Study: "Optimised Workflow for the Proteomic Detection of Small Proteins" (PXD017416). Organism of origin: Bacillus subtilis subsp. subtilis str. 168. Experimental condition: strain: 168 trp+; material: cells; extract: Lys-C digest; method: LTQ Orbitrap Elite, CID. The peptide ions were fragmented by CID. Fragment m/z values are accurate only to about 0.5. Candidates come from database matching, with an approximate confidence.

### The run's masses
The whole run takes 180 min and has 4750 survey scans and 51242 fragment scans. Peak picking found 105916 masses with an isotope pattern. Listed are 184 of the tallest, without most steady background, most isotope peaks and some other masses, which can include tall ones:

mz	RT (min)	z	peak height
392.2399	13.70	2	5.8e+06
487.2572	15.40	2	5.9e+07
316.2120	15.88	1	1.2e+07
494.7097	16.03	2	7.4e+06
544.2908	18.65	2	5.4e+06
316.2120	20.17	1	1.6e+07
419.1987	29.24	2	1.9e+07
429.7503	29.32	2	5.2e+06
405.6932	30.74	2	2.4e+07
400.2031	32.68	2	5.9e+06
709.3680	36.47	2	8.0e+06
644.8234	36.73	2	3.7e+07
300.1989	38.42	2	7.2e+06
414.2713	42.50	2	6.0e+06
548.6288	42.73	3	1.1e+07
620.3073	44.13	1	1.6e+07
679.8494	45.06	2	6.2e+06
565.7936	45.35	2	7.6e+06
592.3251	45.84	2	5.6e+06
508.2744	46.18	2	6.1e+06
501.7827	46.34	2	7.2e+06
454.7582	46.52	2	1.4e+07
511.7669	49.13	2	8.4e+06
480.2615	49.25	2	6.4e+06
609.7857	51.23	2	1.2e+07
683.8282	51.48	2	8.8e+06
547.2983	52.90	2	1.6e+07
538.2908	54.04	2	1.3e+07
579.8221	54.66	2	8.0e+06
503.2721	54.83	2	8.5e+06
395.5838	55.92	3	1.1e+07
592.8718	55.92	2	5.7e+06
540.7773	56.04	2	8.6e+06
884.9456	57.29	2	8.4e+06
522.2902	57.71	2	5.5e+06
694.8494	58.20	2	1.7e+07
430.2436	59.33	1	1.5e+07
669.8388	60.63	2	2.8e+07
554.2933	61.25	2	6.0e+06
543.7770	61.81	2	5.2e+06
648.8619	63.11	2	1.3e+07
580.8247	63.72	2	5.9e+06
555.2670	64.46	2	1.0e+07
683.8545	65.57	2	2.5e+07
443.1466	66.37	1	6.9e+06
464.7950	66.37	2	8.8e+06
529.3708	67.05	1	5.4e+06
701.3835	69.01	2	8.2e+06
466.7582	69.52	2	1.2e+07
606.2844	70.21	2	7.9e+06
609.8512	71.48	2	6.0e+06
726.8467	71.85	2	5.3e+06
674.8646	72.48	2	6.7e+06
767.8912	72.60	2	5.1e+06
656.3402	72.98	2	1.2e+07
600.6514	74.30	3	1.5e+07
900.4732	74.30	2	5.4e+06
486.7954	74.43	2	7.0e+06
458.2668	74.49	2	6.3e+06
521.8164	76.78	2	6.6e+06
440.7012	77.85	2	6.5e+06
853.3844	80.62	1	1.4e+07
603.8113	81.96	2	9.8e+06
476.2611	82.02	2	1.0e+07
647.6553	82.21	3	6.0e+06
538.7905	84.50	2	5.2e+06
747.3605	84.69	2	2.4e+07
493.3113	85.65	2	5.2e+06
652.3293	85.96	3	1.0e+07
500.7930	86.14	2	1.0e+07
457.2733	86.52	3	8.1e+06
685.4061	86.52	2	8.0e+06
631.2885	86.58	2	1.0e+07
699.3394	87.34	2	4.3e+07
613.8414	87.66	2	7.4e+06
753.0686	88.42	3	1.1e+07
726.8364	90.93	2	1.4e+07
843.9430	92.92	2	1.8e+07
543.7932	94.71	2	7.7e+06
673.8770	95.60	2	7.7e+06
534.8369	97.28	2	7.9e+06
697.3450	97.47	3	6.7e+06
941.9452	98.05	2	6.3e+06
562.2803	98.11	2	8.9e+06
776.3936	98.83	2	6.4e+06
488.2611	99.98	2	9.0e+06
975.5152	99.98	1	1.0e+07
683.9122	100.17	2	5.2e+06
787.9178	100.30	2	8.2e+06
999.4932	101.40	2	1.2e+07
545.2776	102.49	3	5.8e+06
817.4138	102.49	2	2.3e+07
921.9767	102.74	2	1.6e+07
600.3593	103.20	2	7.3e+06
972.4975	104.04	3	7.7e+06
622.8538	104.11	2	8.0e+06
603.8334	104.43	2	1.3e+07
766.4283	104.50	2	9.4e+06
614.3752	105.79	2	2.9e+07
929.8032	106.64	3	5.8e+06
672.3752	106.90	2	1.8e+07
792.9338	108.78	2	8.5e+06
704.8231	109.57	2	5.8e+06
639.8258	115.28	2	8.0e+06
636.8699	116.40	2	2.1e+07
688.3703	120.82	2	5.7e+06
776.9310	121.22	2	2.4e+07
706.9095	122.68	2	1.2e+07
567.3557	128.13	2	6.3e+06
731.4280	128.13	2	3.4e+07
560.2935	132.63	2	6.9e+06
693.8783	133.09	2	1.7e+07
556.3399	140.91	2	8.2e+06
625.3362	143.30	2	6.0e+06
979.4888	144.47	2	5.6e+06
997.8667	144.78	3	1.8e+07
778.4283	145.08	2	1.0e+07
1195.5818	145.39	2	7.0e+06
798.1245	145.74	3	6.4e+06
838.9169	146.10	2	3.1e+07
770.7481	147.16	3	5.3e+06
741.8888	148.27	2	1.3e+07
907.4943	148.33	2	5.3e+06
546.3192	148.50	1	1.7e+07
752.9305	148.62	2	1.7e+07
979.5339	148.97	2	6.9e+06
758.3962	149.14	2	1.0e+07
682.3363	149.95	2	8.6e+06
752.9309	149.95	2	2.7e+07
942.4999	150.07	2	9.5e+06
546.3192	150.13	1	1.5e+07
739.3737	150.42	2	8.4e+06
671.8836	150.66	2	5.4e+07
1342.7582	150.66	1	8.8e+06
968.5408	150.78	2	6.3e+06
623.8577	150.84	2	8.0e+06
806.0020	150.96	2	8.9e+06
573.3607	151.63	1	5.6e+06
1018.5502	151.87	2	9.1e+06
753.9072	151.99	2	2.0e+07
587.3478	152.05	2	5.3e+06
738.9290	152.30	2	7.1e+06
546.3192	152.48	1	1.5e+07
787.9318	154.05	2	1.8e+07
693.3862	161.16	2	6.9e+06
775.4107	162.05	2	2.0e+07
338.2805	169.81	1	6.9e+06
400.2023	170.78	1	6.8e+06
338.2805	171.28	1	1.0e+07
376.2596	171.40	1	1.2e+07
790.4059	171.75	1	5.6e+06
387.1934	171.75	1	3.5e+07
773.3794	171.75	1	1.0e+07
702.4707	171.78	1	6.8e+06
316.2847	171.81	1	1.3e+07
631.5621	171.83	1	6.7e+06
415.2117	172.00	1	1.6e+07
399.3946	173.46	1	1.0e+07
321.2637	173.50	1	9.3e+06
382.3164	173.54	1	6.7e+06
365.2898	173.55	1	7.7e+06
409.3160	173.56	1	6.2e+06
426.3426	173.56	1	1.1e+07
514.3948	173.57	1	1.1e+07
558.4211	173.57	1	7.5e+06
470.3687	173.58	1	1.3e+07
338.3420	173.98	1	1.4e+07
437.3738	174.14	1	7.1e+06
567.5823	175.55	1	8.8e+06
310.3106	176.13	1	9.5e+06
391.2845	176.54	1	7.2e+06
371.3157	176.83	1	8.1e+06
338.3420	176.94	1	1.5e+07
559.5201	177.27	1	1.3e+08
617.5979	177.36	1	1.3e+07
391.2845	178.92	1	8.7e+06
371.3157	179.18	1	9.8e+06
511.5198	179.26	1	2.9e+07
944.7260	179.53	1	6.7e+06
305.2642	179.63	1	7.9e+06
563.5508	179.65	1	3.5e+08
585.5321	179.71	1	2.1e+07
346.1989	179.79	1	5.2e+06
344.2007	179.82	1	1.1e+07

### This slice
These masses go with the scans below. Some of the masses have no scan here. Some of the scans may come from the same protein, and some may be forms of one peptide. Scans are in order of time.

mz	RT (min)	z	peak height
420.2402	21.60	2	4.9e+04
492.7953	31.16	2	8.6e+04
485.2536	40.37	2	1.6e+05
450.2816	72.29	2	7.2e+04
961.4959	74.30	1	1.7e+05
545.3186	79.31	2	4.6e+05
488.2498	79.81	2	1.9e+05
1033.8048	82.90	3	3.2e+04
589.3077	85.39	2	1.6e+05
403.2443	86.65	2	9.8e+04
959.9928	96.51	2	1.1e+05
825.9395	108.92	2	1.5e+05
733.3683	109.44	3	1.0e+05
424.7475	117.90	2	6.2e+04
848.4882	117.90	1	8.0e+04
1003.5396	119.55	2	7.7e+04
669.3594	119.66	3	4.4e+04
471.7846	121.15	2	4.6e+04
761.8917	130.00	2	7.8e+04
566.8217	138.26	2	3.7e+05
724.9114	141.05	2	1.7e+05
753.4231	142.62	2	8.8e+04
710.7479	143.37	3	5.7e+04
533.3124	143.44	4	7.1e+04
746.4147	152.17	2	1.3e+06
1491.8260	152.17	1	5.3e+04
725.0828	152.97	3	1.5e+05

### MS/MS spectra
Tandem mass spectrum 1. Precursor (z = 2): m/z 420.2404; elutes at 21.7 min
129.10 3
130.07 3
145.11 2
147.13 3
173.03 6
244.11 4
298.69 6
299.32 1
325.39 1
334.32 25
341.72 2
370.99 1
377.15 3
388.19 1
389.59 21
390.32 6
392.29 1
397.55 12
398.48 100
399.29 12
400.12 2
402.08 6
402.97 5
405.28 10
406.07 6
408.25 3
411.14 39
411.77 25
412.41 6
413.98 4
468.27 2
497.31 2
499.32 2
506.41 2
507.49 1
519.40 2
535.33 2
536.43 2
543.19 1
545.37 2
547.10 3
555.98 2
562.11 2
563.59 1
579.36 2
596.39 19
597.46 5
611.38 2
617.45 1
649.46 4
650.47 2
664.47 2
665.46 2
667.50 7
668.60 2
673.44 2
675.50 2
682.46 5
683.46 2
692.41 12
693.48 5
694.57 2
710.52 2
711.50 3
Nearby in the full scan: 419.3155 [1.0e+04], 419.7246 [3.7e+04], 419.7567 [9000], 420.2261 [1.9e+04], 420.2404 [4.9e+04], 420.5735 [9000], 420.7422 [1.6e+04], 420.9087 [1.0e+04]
Candidates, best first:
  [Carbamyl]-EAPRVPK, probability 0.85
From: DNA polymerase III subunit tau (dnaX, P09122)
Peaks accounted for: [(411.14, "parent-H2O(2+)"), (334.32, "y6(2+)"), (596.39, "y5 or b5"), (667.50, "y6"), (173.03, "b1"), (129.10, "y1-H2O"), (147.13, "y1"), (499.32, "y4"), (668.60, "y6 isotope")]

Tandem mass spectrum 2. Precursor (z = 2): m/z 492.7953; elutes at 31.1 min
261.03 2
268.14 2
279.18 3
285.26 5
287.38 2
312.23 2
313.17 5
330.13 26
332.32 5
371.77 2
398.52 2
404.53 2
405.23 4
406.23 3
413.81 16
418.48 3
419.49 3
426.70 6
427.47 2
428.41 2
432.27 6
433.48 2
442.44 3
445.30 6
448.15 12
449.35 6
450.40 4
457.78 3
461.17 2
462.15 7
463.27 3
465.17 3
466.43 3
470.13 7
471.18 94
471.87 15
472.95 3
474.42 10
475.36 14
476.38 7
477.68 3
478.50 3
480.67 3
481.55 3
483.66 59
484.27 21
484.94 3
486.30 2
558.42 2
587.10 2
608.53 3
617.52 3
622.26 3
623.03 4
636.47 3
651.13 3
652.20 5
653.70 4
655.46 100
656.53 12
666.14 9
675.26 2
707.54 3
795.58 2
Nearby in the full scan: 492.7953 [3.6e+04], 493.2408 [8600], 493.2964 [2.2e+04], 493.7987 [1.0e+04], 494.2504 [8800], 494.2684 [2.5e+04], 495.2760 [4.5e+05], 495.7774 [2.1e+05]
Candidates, best first:
  TGK[Carbamyl]PILANK, probability 0.85
From: Dihydroorotate dehydrogenase B (NAD(+)), catalytic subunit (pyrD, P25996)
Peaks accounted for: [(655.46, "y6"), (483.66, "parent-H2O(2+)"), (330.13, "b3"), (413.81, "y7(2+)"), (656.53, "y6 isotope"), (445.30, "y4"), (313.17, "b3-NH3"), (332.32, "y3"), (636.47, "b6-NH3"), (558.42, "y5"), (312.23, "b3-H2O")]

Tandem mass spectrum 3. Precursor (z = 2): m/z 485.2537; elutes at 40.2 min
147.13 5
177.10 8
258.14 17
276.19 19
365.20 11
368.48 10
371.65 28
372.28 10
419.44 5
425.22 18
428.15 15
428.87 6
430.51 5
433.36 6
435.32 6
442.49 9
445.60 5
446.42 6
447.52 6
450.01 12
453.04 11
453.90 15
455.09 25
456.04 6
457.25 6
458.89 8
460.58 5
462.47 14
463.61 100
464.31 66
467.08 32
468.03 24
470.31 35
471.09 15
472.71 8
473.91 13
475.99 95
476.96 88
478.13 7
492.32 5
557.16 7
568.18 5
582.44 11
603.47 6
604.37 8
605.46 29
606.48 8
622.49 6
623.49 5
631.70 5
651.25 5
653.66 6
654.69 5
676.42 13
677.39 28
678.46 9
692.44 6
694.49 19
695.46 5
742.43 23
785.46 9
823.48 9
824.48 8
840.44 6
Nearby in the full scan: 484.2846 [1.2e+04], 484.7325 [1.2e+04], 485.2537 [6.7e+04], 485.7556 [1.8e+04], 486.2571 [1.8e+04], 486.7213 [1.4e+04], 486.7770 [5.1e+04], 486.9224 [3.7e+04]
Candidates, best first:
  INHESIEK, probability 0.99
From: Amino acid permease (rocC, A0AC62A3V6)
Peaks accounted for: [(605.46, "y5"), (371.65, "y6(2+)"), (677.39, "b6-NH3"), (742.43, "y6"), (276.19, "y2"), (694.49, "b6"), (258.14, "y2-H2O"), (676.42, "b6-H2O"), (365.20, "b3"), (678.46, "b6-NH3 isotope"), (823.48, "b7"), (606.48, "y5 isotope"), (428.87, "y7(2+)"), (147.13, "y1"), (695.46, "b6 isotope")]

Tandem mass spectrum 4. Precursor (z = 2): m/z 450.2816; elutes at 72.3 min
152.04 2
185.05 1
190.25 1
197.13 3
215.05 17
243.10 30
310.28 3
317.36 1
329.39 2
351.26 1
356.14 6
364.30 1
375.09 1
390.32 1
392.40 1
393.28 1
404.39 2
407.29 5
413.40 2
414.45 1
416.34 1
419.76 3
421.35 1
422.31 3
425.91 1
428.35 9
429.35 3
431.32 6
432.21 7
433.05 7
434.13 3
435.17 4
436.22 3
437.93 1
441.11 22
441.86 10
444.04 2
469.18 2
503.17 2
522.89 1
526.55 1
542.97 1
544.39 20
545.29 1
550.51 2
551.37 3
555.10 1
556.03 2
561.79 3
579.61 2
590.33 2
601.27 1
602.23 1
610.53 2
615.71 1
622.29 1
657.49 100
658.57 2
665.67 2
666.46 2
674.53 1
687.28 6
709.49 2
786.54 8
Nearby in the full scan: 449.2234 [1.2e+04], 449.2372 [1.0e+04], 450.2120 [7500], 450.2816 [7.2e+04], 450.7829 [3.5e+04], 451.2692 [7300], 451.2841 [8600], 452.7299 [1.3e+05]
Candidates, best first:
  LEIINGLK, probability 0.99
From: UDP-N-acetylmuramoyl-tripeptide--D-alanyl-D-alanine ligase (murF, P96613)
Peaks accounted for: [(657.49, "y6"), (243.10, "b2"), (441.11, "parent-H2O(2+)"), (544.39, "y5"), (215.05, "a2"), (786.54, "y7"), (431.32, "y4"), (356.14, "b3"), (658.57, "y6 isotope"), (545.29, "y5 isotope")]

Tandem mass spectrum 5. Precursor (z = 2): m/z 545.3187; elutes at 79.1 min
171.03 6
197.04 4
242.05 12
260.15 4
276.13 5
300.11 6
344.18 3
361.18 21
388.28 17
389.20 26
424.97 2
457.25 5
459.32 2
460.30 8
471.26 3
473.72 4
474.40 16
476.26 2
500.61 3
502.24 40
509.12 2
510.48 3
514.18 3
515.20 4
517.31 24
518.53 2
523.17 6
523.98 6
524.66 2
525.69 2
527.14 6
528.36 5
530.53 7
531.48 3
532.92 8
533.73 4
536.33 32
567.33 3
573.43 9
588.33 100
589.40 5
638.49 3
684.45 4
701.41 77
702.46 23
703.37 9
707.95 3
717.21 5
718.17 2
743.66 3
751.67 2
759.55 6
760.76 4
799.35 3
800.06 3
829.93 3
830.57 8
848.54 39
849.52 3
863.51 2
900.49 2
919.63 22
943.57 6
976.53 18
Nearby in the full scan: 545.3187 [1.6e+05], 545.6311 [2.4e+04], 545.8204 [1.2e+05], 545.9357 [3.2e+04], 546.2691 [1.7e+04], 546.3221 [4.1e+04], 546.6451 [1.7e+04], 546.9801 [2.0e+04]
Candidates, best first:
  LGAFIAEGALK, probability 0.99
From: UDP-N-acetylmuramoyl-tripeptide--D-alanyl-D-alanine ligase (murF, P96613)
Peaks accounted for: [(588.33, "y6"), (701.41, "y7"), (502.24, "b5"), (848.54, "y8"), (536.33, "parent-H2O(2+)"), (389.20, "b4"), (517.31, "y5"), (919.63, "y9"), (361.18, "a4"), (976.53, "y10"), (388.28, "y4"), (474.40, "a5"), (242.05, "b3"), (573.43, "b6"), (460.30, "y9(2+)"), (830.57, "b9 or y8-H2O"), (943.57, "b10"), (171.03, "b2"), (759.55, "b8"), (589.40, "y6 isotope"), (260.15, "y2"), (849.52, "y8 isotope")]

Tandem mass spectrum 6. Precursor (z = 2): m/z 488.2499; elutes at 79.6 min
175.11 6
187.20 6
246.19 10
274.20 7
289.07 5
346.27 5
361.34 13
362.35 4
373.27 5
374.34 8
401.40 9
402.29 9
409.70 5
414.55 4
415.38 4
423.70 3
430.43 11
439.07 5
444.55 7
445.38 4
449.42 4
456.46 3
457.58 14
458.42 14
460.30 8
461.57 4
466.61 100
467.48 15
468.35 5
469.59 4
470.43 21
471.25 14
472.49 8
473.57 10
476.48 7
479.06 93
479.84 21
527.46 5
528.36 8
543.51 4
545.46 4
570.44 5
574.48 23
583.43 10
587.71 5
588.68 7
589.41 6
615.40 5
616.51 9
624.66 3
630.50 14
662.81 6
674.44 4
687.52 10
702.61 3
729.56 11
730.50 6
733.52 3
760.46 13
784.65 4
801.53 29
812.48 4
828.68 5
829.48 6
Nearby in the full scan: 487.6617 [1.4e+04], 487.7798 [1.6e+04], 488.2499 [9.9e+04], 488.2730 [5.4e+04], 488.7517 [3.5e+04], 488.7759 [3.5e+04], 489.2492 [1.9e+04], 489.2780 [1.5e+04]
Candidates, best first:
  [Carbamyl]-MNINVDVK, probability 0.90
From: Anti-sigma-B factor antagonist (rsbV, P17903)
Peaks accounted for: [(479.06, "parent-H2O(2+)"), (801.53, "y7"), (574.48, "y5"), (361.34, "y3"), (246.19, "y2"), (687.52, "y6"), (402.29, "b3"), (401.40, "y7(2+)"), (460.30, "y4"), (374.34, "a3"), (175.11, "b1"), (829.48, "b7"), (615.40, "b5"), (812.48, "b7-NH3"), (362.35, "y3 isotope")]

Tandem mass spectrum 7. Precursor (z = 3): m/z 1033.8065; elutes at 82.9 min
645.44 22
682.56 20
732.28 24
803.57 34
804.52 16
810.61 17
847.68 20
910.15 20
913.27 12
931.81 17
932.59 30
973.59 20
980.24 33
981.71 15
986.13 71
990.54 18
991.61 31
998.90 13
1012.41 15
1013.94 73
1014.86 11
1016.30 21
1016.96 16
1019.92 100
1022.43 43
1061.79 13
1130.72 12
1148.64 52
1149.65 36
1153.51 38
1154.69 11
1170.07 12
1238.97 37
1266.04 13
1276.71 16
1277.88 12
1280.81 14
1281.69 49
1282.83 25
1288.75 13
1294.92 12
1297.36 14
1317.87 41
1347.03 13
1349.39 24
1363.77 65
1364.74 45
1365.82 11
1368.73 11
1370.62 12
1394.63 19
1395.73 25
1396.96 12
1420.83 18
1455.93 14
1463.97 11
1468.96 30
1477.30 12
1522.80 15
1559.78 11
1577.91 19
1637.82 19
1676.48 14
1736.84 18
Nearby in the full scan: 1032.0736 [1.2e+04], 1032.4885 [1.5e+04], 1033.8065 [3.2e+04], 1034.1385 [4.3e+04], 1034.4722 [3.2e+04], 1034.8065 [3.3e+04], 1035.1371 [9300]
Candidates, best first:
  [Carbamyl]-TYGTGTHNDYQLQDVSQSEEGTHFTIK, probability 0.70
From: UDP-N-acetylmuramoyl-tripeptide--D-alanyl-D-alanine ligase (murF, P96613), if the peptide is right
Peaks accounted for: [(1019.92, "b18(2+)"), (986.13, "y26(3+)"), (1363.77, "y12"), (1148.64, "y10"), (1281.69, "b11"), (1364.74, "y12 isotope"), (1317.87, "y23(2+)"), (1153.51, "b10"), (1238.97, "y21(2+)"), (1149.65, "y10 isotope"), (803.57, "y7"), (932.59, "y8"), (1282.83, "b11 isotope"), (732.28, "y13(2+)"), (645.44, "y5"), (910.15, "y16(2+)"), (682.56, "y12(2+)"), (1637.82, "b14"), (1577.91, "y14"), (1394.63, "b12"), (1736.84, "b15"), (990.54, "b9"), (1420.83, "b25(2+)"), (931.81, "y25(3+)"), (810.61, "b14-H2O(2+)"), (1276.71, "y11"), (804.52, "y7 isotope"), (1522.80, "b13"), (1477.30, "b26(2+)"), (1277.88, "y11 isotope"), (1170.07, "y20(2+)"), (1154.69, "b10 isotope"), (1559.78, "y14-H2O")]

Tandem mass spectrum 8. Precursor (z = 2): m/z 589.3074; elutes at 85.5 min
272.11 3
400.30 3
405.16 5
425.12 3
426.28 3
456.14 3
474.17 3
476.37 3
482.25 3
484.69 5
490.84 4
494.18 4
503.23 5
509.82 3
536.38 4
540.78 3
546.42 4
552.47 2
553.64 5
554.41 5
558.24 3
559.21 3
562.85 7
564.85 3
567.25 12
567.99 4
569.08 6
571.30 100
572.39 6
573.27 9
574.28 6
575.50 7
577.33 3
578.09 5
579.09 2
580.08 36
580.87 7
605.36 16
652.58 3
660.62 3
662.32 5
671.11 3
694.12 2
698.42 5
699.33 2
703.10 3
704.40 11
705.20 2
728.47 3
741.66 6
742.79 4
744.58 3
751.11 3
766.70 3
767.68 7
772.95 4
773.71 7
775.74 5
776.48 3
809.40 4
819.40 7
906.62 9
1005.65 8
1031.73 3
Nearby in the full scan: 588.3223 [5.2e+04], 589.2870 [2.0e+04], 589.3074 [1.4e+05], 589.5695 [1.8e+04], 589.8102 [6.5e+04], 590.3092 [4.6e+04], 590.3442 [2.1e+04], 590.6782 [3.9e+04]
Candidates, best first:
  [Carbamyl]-EVSDVPVYVK, probability 0.85
From: Dihydroorotate dehydrogenase B (NAD(+)), catalytic subunit (pyrD, P25996)
Peaks accounted for: [(580.08, "parent-H2O(2+)"), (605.36, "y5"), (704.40, "y6"), (573.27, "b5"), (906.62, "y8"), (1005.65, "y9"), (819.40, "y7"), (456.14, "b4-H2O"), (474.17, "b4"), (272.11, "b2")]

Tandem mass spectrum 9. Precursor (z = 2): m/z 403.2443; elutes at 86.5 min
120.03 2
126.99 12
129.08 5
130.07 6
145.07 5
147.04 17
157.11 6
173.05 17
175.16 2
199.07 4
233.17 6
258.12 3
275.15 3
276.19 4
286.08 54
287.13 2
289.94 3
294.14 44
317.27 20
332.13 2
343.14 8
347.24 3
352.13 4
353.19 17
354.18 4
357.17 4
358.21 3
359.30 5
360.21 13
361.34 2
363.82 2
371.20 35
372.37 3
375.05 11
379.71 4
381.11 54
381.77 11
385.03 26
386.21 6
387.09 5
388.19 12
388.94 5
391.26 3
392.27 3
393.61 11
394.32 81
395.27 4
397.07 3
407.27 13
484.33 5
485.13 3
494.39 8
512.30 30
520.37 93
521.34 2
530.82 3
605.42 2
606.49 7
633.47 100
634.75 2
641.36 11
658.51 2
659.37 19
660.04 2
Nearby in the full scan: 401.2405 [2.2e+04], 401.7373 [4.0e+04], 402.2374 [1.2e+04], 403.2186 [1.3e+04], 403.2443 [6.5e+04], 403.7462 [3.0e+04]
Candidates, best first:
  GDLILFK, probability 0.98
From: UDP-N-acetylmuramoyl-tripeptide--D-alanyl-D-alanine ligase (murF, P96613)
Peaks accounted for: [(633.47, "y5"), (520.37, "y4"), (394.32, "parent-H2O(2+)"), (381.11, "b4-H2O"), (286.08, "b3"), (294.14, "y2"), (512.30, "b5"), (317.27, "y5(2+)"), (659.37, "b6"), (173.05, "b2"), (147.04, "y1"), (407.27, "y3"), (375.05, "y6(2+)"), (641.36, "b6-H2O"), (494.39, "b5-H2O"), (130.07, "y1-NH3"), (129.08, "y1-H2O"), (484.33, "a5"), (145.07, "a2"), (276.19, "y2-H2O"), (258.12, "a3"), (120.03, "imm. F"), (521.34, "y4 isotope")]

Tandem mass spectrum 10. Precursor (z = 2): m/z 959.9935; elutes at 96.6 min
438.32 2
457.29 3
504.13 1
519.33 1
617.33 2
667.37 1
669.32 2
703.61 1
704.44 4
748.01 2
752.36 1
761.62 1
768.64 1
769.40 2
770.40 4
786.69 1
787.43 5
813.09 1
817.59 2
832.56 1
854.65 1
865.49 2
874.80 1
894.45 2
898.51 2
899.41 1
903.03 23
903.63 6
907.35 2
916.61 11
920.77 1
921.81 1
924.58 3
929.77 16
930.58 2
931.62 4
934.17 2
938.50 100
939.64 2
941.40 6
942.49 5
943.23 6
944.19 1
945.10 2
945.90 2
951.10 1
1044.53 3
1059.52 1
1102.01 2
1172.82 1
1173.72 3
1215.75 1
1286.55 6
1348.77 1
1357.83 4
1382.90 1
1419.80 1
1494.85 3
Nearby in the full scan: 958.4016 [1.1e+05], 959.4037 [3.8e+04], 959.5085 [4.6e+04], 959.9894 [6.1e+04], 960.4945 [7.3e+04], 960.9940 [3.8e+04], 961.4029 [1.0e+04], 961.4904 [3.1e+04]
Candidates, best first:
  [Carbamyl]-APNVHALELNISC[Carbamidomethyl]PNVK, probability 0.85
From: Dihydroorotate dehydrogenase B (NAD(+)), catalytic subunit (pyrD, P25996)
Peaks accounted for: [(903.03, "y16(2+)"), (704.44, "y6"), (1357.83, "y12"), (931.62, "y8"), (1044.53, "y9"), (1494.85, "y13"), (457.29, "y4"), (1173.72, "y10"), (748.01, "y13(2+)")]

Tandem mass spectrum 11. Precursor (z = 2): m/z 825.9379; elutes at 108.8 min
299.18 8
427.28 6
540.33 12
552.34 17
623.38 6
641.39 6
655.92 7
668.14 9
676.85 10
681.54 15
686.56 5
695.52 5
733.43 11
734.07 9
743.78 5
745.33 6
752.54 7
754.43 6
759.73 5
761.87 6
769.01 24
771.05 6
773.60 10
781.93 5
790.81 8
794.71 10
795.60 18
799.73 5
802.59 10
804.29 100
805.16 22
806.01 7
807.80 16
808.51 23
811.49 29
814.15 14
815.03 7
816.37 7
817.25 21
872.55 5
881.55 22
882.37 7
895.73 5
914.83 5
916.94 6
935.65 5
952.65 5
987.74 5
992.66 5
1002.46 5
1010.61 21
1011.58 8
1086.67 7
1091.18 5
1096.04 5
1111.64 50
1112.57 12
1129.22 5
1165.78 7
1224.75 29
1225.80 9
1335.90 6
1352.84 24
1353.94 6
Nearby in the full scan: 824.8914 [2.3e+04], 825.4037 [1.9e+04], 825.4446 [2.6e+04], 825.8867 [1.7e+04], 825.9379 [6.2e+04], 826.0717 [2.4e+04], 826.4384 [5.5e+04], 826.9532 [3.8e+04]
Candidates, best first:
  [Carbamyl]-AAIQLTESLEGYGKK, probability 0.85
From: UDP-N-acetylmuramoyl-tripeptide--D-alanyl-D-alanine ligase (murF, P96613)
Peaks accounted for: [(1111.64, "y10"), (1224.75, "y11"), (1352.84, "y12"), (769.01, "y14(2+)"), (881.55, "y8"), (817.25, "parent-H2O(2+)"), (1010.61, "y9"), (552.34, "y5"), (681.54, "y6"), (1112.57, "y10 isotope"), (540.33, "b5"), (733.43, "y13(2+)"), (676.85, "y12(2+)"), (794.71, "y7"), (668.14, "y12-H2O(2+)"), (1225.80, "y11 isotope"), (299.18, "b3"), (1011.58, "y9 isotope"), (882.37, "y8 isotope"), (752.54, "b7-H2O"), (623.38, "b6-H2O"), (1335.90, "y12-NH3"), (641.39, "b6"), (427.28, "b4"), (1353.94, "y12 isotope"), (992.66, "y9-H2O"), (952.65, "b9-H2O")]

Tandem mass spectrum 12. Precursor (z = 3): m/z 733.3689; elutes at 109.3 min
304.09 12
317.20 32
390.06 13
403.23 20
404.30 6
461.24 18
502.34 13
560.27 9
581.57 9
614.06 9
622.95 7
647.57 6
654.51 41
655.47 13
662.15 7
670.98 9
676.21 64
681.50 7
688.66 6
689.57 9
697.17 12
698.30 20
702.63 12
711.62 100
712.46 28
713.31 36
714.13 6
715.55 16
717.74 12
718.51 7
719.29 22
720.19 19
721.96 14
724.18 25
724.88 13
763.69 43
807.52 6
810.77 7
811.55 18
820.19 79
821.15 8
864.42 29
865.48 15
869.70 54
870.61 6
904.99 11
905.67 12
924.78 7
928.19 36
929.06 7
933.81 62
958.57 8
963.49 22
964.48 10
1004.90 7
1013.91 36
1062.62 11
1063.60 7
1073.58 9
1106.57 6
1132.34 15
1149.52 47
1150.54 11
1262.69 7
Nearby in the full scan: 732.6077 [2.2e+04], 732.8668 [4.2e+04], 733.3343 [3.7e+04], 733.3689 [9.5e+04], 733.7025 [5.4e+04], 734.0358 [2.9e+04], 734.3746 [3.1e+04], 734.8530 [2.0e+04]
Candidates, best first:
  [Carbamyl]-EC[Carbamidomethyl]GAVISPDKIDRVFTYGK, probability 0.85
From: UDP-N-acetylmuramoyl-tripeptide--D-alanyl-D-alanine ligase (murF, P96613)
Peaks accounted for: [(820.19, "y14(2+)"), (676.21, "y18(3+)"), (933.81, "y17(2+)"), (869.70, "y15(2+)"), (763.69, "y13(2+)"), (1013.91, "y18(2+)"), (461.24, "b4"), (390.06, "b3"), (904.99, "y16(2+)"), (614.06, "y10(2+)"), (560.27, "b5"), (622.95, "y17(3+)")]

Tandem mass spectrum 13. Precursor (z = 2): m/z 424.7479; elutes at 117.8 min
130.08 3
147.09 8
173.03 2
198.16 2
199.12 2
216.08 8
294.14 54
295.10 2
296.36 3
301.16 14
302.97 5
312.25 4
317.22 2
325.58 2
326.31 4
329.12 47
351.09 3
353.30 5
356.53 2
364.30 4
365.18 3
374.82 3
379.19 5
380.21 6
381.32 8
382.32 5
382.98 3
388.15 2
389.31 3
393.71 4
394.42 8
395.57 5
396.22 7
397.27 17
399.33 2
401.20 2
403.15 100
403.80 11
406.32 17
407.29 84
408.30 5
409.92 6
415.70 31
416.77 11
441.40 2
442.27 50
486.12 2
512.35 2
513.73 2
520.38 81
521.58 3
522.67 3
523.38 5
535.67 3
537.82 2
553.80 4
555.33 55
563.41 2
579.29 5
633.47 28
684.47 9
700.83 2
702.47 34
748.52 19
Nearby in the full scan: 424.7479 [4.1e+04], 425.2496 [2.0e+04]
Relative to scan 9, the neutral mass is about 43.01 Da heavier. Recurring here: scan 9's y1, y2, y3, y4 and y5. Moved by the same mass: that scan's b2 to 216.08, b3 to 329.12, b5 to 555.33, b6 to 702.47.
Candidates, best first:
  [Carbamyl]-GDLILFK, probability 0.90
From: UDP-N-acetylmuramoyl-tripeptide--D-alanyl-D-alanine ligase (murF, P96613)
Peaks accounted for: [(407.29, "y3"), (520.38, "y4"), (555.33, "b5"), (294.14, "y2"), (442.27, "b4"), (329.12, "b3"), (702.47, "b6"), (415.70, "parent-H2O(2+)"), (633.47, "y5"), (748.52, "y6"), (301.16, "a3"), (684.47, "b6-H2O"), (147.09, "y1"), (216.08, "b2"), (408.30, "y3 isotope"), (389.31, "y3-H2O"), (130.08, "y1-NH3"), (198.16, "b2-H2O")]

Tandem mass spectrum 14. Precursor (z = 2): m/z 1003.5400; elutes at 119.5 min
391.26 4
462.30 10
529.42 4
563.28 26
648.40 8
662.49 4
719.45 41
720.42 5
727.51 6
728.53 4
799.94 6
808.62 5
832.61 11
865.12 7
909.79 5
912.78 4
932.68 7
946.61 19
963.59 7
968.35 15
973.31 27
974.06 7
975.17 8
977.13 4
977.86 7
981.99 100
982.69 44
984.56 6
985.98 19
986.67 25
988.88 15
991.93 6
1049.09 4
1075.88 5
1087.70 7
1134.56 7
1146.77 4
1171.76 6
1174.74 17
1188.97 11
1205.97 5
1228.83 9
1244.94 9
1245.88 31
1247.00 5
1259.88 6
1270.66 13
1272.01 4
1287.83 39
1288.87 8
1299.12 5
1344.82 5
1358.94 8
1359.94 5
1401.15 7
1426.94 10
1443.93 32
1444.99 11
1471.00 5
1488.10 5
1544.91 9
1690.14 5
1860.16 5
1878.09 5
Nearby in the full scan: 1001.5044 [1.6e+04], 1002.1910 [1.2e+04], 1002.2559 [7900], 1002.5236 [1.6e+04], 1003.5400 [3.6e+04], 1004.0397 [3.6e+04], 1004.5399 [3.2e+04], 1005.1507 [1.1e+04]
Candidates, best first:
  [Carbamyl]-AYLQELGTRVIGVTGSNGK, probability 0.85
From: UDP-N-acetylmuramoyl-tripeptide--D-alanyl-D-alanine ligase (murF, P96613)
Peaks accounted for: [(719.45, "y8"), (1287.83, "b11"), (1443.93, "b13"), (1245.88, "y13"), (563.28, "y6"), (946.61, "y18(2+)"), (1174.74, "b10"), (1270.66, "b11-NH3"), (832.61, "y9"), (1444.99, "b13 isotope"), (1188.97, "y12"), (1426.94, "b13-NH3"), (462.30, "y5"), (1544.91, "b14"), (1228.83, "y13-NH3"), (648.40, "b5"), (1288.87, "b11 isotope"), (1358.94, "y14"), (865.12, "y17(2+)"), (1087.70, "y11"), (1259.88, "a11"), (1171.76, "y12-NH3"), (1247.00, "y13 isotope"), (720.42, "y8 isotope"), (1860.16, "b18"), (1344.82, "b12"), (1359.94, "y14 isotope"), (808.62, "y16(2+)"), (1471.00, "y15-NH3"), (1146.77, "a10"), (662.49, "y7"), (391.26, "b3")]

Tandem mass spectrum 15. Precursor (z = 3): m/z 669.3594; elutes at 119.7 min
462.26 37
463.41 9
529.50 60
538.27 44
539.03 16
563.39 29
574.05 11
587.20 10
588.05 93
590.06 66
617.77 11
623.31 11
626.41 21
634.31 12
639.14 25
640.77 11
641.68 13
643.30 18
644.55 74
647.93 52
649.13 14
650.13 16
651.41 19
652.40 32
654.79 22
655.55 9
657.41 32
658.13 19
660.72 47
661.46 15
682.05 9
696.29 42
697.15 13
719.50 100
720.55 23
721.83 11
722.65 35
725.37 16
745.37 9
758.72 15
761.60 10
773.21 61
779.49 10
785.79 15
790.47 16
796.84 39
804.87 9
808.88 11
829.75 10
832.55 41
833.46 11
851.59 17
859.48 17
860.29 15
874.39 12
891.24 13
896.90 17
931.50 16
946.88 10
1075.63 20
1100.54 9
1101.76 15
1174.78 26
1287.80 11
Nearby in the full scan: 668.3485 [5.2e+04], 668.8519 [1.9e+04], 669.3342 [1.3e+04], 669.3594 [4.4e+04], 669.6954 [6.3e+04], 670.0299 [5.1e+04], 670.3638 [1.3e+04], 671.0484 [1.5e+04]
The same neutral mass as scan 14, at another charge and at about the same time. Shared peaks include that scan's b10, b11, y5, y6, y8, y9, y16(2+) and y18(2+).
Candidates, best first:
  [Carbamyl]-AYLQELGTRVIGVTGSNGK, probability 0.70
From: UDP-N-acetylmuramoyl-tripeptide--D-alanyl-D-alanine ligase (murF, P96613), if the peptide is right
Peaks accounted for: [(719.50, "y8"), (588.05, "b10(2+)"), (644.55, "b11(2+)"), (773.21, "b14(2+)"), (529.50, "b9-H2O(2+)"), (538.27, "b9(2+)"), (832.55, "y9"), (462.26, "y5"), (722.65, "b13(2+)"), (563.39, "y6"), (1174.78, "b10"), (720.55, "y8 isotope"), (1075.63, "b9"), (790.47, "a7"), (1287.80, "b11"), (808.88, "y16(2+)"), (833.46, "y9 isotope"), (761.60, "b6"), (946.88, "y18(2+)"), (463.41, "y5 isotope")]

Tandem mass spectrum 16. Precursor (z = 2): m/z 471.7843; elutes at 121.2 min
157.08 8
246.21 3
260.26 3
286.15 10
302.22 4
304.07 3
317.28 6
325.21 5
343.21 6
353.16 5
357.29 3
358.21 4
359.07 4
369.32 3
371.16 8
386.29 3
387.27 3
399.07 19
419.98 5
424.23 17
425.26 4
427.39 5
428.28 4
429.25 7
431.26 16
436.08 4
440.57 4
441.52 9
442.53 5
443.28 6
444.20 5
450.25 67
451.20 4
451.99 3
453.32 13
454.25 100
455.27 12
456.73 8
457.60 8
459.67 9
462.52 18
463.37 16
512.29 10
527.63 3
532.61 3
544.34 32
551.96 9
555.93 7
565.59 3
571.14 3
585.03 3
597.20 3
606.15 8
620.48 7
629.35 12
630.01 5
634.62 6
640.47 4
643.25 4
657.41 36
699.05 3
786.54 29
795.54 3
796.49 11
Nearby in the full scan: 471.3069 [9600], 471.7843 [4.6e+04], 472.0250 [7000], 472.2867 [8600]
Compared with scan 4, the neutral mass is about 43.01 Da heavier. The peaks in common include that scan's y4, y5, y6 and y7. Moved by the same mass: scan 4's b2 to 286.15.
Candidates, best first:
  [Carbamyl]-LEIINGLK, probability 0.85
From: UDP-N-acetylmuramoyl-tripeptide--D-alanyl-D-alanine ligase (murF, P96613)
Peaks accounted for: [(657.41, "y6"), (544.34, "y5"), (786.54, "y7"), (431.26, "y4"), (796.49, "b7"), (286.15, "b2"), (512.29, "b4"), (157.08, "b1"), (371.16, "a3"), (317.28, "y3"), (640.47, "y6-NH3"), (260.26, "y2")]

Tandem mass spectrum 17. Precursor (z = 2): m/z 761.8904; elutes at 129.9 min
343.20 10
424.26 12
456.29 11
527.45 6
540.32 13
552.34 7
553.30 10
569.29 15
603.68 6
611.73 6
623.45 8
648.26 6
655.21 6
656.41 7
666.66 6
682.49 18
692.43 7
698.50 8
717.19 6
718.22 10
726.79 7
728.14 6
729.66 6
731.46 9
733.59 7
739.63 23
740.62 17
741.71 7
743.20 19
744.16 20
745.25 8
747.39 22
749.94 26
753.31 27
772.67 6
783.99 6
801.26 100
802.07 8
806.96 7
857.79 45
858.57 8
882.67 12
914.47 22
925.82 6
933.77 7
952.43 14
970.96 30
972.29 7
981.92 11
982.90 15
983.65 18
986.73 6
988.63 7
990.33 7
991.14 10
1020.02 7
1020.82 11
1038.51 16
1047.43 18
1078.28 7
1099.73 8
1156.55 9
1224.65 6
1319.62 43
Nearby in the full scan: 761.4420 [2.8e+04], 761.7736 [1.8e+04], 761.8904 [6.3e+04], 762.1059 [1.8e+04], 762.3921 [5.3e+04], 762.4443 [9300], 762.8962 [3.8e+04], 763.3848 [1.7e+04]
Compared with scan 11, this peptide measures about 128.10 Da lighter. Shared peaks include scan 11's b5. Moved by the same mass: scan 11's y5 to 424.26 (y4 here), y6 to 553.30 (y5 here), y7 to 666.66 (y6 here), y9 to 882.67 (y8 here), y10 to 983.65 (y9 here).
Candidates, best first:
  [Carbamyl]-AAIQLTESLEGYGK, probability 0.90
From: UDP-N-acetylmuramoyl-tripeptide--D-alanyl-D-alanine ligase (murF, P96613)
Peaks accounted for: [(857.79, "b8"), (1319.62, "b12"), (970.96, "b9"), (983.65, "y9"), (540.32, "b5"), (424.26, "y4"), (882.67, "y8"), (553.30, "y5"), (1156.55, "b11"), (1099.73, "b10"), (623.45, "b6-H2O"), (666.66, "y6"), (1224.65, "y11")]

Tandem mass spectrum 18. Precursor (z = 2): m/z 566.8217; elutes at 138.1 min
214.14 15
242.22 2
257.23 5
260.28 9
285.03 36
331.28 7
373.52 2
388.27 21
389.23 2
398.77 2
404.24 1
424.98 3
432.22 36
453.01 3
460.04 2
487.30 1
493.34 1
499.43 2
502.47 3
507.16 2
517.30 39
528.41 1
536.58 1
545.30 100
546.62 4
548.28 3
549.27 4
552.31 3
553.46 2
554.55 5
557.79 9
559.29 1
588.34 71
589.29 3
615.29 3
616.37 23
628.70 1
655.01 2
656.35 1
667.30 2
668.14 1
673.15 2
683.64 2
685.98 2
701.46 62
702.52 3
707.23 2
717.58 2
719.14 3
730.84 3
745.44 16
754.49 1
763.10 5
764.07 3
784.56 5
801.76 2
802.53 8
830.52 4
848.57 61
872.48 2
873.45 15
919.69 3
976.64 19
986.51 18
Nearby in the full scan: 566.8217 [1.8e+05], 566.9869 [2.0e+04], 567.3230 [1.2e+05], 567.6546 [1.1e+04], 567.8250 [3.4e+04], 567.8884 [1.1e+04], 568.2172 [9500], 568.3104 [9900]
Against scan 5, the neutral mass is about 43.01 Da heavier. Recurring here: scan 5's y2, y4, y5, y6, y7, y8, y9 and y10. Moved by the same mass: scan 5's b2 to 214.14, b3 to 285.03, b4 to 432.22, b5 to 545.30, b6 to 616.37.
Candidates, best first:
  [Carbamyl]-LGAFIAEGALK, probability 0.90
From: UDP-N-acetylmuramoyl-tripeptide--D-alanyl-D-alanine ligase (murF, P96613)
Peaks accounted for: [(545.30, "b5"), (588.34, "y6"), (701.46, "y7"), (848.57, "y8"), (517.30, "y5"), (432.22, "b4"), (285.03, "b3"), (616.37, "b6"), (388.27, "y4"), (976.64, "y10"), (986.51, "b10"), (745.44, "b7"), (214.14, "b2"), (873.45, "b9"), (557.79, "parent-H2O(2+)"), (260.28, "y2"), (802.53, "b8"), (331.28, "y3"), (257.23, "a3"), (784.56, "b8-H2O"), (830.52, "y8-H2O"), (919.69, "y9"), (589.29, "y6 isotope"), (424.98, "y8(2+)"), (702.52, "y7 isotope"), (389.23, "y4 isotope")]

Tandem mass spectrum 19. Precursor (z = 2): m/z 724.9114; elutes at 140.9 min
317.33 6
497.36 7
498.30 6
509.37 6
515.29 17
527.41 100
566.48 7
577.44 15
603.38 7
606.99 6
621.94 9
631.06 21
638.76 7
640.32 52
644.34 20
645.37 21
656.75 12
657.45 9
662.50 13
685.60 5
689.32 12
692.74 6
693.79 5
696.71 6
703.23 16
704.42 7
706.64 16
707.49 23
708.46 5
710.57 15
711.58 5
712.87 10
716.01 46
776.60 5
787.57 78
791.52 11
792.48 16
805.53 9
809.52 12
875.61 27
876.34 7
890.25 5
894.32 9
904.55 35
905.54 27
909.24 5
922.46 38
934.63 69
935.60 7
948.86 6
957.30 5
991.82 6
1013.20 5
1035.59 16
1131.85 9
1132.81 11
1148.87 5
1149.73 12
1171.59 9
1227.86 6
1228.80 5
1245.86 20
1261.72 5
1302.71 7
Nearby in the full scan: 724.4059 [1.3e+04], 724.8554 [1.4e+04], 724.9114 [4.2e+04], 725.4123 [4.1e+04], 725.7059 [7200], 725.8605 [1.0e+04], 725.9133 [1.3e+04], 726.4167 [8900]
Candidates, best first:
  GIENTFFIPILGK, probability 0.99
From: UDP-N-acetylmuramoyl-tripeptide--D-alanyl-D-alanine ligase (murF, P96613)
Peaks accounted for: [(527.41, "y5"), (787.57, "y7"), (934.63, "y8"), (640.32, "y6 or y11(2+)"), (716.01, "parent-H2O(2+)"), (922.46, "b8"), (904.55, "b8-H2O"), (631.06, "y11-H2O(2+)"), (645.37, "b6-NH3"), (644.34, "b6-H2O"), (1245.86, "b11"), (515.29, "b5"), (792.48, "b7-NH3"), (1035.59, "y9"), (662.50, "b6"), (1149.73, "y10"), (809.52, "b7"), (1302.71, "b12"), (497.36, "b5-H2O"), (935.60, "y8 isotope"), (1227.86, "b11-H2O"), (317.33, "y3"), (1261.72, "y11-NH3")]

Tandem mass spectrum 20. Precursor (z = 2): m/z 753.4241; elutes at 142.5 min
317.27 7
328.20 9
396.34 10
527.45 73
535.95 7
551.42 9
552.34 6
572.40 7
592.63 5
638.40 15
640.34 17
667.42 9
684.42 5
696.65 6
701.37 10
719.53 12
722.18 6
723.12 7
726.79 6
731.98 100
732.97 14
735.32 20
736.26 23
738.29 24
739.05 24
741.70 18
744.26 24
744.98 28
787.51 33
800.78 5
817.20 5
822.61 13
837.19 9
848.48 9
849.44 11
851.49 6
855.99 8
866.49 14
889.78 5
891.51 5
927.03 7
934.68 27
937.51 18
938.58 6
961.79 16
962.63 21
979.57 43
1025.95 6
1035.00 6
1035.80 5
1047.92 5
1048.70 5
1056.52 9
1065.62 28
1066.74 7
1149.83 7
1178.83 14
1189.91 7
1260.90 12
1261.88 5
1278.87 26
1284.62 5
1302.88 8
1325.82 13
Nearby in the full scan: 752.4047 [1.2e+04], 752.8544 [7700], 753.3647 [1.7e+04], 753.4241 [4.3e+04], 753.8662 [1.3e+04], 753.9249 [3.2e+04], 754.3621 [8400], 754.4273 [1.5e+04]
Relative to scan 19, this peptide measures about 57.03 Da heavier. The peaks in common include that scan's y3, y5, y7, y8 and y10. Moved by the same mass: that scan's b5 to 572.40, b6 to 719.53, b7 to 866.49, b8 to 979.57, b11 to 1302.88.
Candidates, best first:
  [Carbamidomethyl]-GIENTFFIPILGK, probability 0.80
From: UDP-N-acetylmuramoyl-tripeptide--D-alanyl-D-alanine ligase (murF, P96613), if the peptide is right
Peaks accounted for: [(527.45, "y5"), (979.57, "b8"), (787.51, "y7"), (934.68, "y8"), (1278.87, "y11"), (962.63, "b8-NH3"), (866.49, "b7"), (719.53, "b6"), (849.44, "b7-NH3"), (701.37, "b6-H2O"), (848.48, "b7-H2O"), (1302.88, "b11"), (1149.83, "y10"), (317.27, "y3"), (572.40, "b5"), (696.65, "y12(2+)"), (1048.70, "a9")]

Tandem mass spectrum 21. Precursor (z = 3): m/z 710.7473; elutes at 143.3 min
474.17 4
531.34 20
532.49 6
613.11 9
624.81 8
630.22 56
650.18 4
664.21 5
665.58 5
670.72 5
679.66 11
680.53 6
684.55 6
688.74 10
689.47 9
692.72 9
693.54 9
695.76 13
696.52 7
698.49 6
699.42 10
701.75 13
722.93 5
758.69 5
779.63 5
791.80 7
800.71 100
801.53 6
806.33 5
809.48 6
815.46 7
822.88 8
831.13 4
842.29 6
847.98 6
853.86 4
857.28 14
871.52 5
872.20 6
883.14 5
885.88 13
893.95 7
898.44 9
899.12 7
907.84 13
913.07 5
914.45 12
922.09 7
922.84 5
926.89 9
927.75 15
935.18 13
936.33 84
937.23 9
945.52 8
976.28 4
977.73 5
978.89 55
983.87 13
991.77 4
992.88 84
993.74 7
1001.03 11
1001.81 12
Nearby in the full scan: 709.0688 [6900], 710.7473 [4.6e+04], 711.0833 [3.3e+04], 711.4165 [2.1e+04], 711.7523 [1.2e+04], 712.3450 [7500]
Candidates, best first:
  LENLSERLIRLFDITGLK, probability 0.90
From: Anti-sigma-B factor antagonist (rsbV, P17903)
Peaks accounted for: [(800.71, "b13(2+)"), (992.88, "b17(2+)"), (936.33, "b16(2+)"), (630.22, "y16(3+)"), (531.34, "y5"), (857.28, "b14(2+)"), (907.84, "b15(2+)"), (613.11, "b10(2+)"), (842.29, "b7"), (532.49, "y5 isotope"), (831.13, "y14(2+)")]

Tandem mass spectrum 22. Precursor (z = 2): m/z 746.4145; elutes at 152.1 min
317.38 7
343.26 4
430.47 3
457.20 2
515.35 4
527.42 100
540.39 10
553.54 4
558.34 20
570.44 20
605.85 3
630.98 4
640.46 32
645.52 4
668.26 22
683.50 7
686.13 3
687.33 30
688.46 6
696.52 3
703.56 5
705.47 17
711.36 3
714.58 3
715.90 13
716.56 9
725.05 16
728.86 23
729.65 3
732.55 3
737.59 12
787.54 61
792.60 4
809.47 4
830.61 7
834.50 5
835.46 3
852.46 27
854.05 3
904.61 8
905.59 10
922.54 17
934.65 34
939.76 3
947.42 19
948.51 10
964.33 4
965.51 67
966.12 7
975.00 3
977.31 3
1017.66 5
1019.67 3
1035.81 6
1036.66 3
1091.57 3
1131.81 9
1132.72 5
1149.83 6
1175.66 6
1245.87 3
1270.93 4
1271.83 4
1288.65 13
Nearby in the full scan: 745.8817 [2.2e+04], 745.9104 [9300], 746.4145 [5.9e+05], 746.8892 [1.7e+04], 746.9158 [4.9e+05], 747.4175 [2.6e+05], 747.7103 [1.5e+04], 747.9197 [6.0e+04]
Against scan 19, the neutral mass is about 43.01 Da heavier. The peaks in common include that scan's y3, y5, y7, y8, y9 and y10. Moved by the same mass: that scan's b5 to 558.34, b6 to 705.47, b7 to 852.46, b8 to 965.51, b11 to 1288.65.
Candidates, best first:
  [Carbamyl]-GIENTFFIPILGK, probability 0.90
From: UDP-N-acetylmuramoyl-tripeptide--D-alanyl-D-alanine ligase (murF, P96613)
Peaks accounted for: [(527.42, "y5"), (965.51, "b8"), (787.54, "y7"), (934.65, "y8"), (640.46, "y6"), (687.33, "b6-H2O"), (852.46, "b7"), (558.34, "b5"), (947.42, "b8-H2O"), (705.47, "b6"), (1288.65, "b11"), (737.59, "parent-H2O(2+)"), (540.39, "b5-H2O"), (1131.81, "y10-H2O"), (317.38, "y3"), (1175.66, "b10"), (1035.81, "y9"), (1149.83, "y10"), (1017.66, "y9-H2O"), (834.50, "b7-H2O"), (343.26, "b3"), (696.52, "y12(2+)"), (430.47, "y4"), (1036.66, "y9 isotope"), (457.20, "b4")]

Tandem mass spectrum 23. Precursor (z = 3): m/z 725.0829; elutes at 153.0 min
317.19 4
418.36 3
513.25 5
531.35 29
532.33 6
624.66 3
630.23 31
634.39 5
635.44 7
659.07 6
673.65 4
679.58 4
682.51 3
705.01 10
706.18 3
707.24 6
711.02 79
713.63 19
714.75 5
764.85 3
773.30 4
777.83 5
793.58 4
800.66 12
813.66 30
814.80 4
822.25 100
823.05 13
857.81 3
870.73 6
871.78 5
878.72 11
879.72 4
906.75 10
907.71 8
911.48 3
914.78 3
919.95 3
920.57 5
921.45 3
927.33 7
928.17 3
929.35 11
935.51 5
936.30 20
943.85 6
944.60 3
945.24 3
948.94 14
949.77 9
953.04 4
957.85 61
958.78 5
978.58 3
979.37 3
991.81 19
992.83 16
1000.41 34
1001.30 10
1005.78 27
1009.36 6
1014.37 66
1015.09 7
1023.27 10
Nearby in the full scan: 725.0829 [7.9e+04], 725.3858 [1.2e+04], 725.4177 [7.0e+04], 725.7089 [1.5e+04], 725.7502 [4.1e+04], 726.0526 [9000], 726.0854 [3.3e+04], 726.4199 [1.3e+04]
Relative to scan 21, this peptide measures about 43.01 Da heavier. Recurring here: scan 21's y5 and y16(3+). Shifted by that mass, divided by the ion's charge: that scan's b10(2+) to 634.39, b13(2+) to 822.25, b15(2+) to 929.35, b16(2+) to 957.85, b17(2+) to 1014.37.
Candidates, best first:
  [Carbamyl]-LENLSERLIRLFDITGLK, probability 0.90
From: Anti-sigma-B factor antagonist (rsbV, P17903)
Peaks accounted for: [(822.25, "b13(2+)"), (1014.37, "b17(2+)"), (957.85, "b16(2+)"), (630.23, "y16(3+)"), (531.35, "y5"), (948.94, "b16-H2O(2+) or b16-NH3(2+)"), (878.72, "b14(2+) or y15-H2O(2+)"), (929.35, "b15(2+)"), (906.75, "y8"), (532.33, "y5 isotope"), (634.39, "b10(2+)"), (317.19, "y3"), (793.58, "y7"), (944.60, "y16(2+)"), (418.36, "y4")]

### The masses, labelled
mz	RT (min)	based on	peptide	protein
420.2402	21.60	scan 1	[Carbamyl]-EAPRVPK	dnaX
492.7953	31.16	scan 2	TGK[Carbamyl]PILANK	pyrD
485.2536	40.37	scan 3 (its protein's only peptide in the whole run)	INHESIEK	rocC (rests on one peptide)
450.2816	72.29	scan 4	LEIINGLK	murF
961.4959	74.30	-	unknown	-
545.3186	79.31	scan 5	LGAFIAEGALK	murF
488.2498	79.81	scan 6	[Carbamyl]-MNINVDVK	rsbV
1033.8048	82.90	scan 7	[Carbamyl]-TYGTGTHNDYQLQDVSQSEEGTHFTIK (uncertain)	murF, if the peptide is right
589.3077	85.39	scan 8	[Carbamyl]-EVSDVPVYVK	pyrD
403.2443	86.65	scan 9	GDLILFK	murF
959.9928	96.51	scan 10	[Carbamyl]-APNVHALELNISC[Carbamidomethyl]PNVK	pyrD
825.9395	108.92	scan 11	[Carbamyl]-AAIQLTESLEGYGKK	murF
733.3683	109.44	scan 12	[Carbamyl]-EC[Carbamidomethyl]GAVISPDKIDRVFTYGK	murF
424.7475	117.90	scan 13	[Carbamyl]-GDLILFK	murF
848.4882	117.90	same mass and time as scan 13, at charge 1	[Carbamyl]-GDLILFK	murF
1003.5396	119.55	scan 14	[Carbamyl]-AYLQELGTRVIGVTGSNGK	murF
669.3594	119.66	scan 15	[Carbamyl]-AYLQELGTRVIGVTGSNGK (uncertain)	murF, if the peptide is right
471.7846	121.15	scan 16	[Carbamyl]-LEIINGLK	murF
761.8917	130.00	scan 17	[Carbamyl]-AAIQLTESLEGYGK	murF
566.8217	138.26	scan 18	[Carbamyl]-LGAFIAEGALK	murF
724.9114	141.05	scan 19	GIENTFFIPILGK	murF
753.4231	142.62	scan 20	[Carbamidomethyl]-GIENTFFIPILGK (uncertain)	murF, if the peptide is right
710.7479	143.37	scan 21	LENLSERLIRLFDITGLK	rsbV
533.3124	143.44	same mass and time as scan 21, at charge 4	LENLSERLIRLFDITGLK	rsbV
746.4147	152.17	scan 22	[Carbamyl]-GIENTFFIPILGK	murF
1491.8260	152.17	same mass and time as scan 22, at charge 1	[Carbamyl]-GIENTFFIPILGK	murF
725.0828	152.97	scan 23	[Carbamyl]-LENLSERLIRLFDITGLK	rsbV

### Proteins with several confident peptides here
- Scans 2, 8 and 10: 3 peptides of Dihydroorotate dehydrogenase B (NAD(+)), catalytic subunit (pyrD, P25996). These scans cover residues 116-132, 154-163 and 201-209 of its 311 residues.
- Scans 4, 5, 9, 11, 12, 13, 14, 16, 17, 18, 19 and 22: 8 peptides of UDP-N-acetylmuramoyl-tripeptide--D-alanyl-D-alanine ligase (murF, P96613). These scans cover residues 99-117, 209-216, 267-279, 341-355, 375-404 and 431-437 of its 457 residues. Scans 7, 15 and 20 may belong here too.
- Scans 6, 21 and 23: 2 peptides of Anti-sigma-B factor antagonist (rsbV, P17903). These scans cover residues 1-8 and 78-95 of its 109 residues.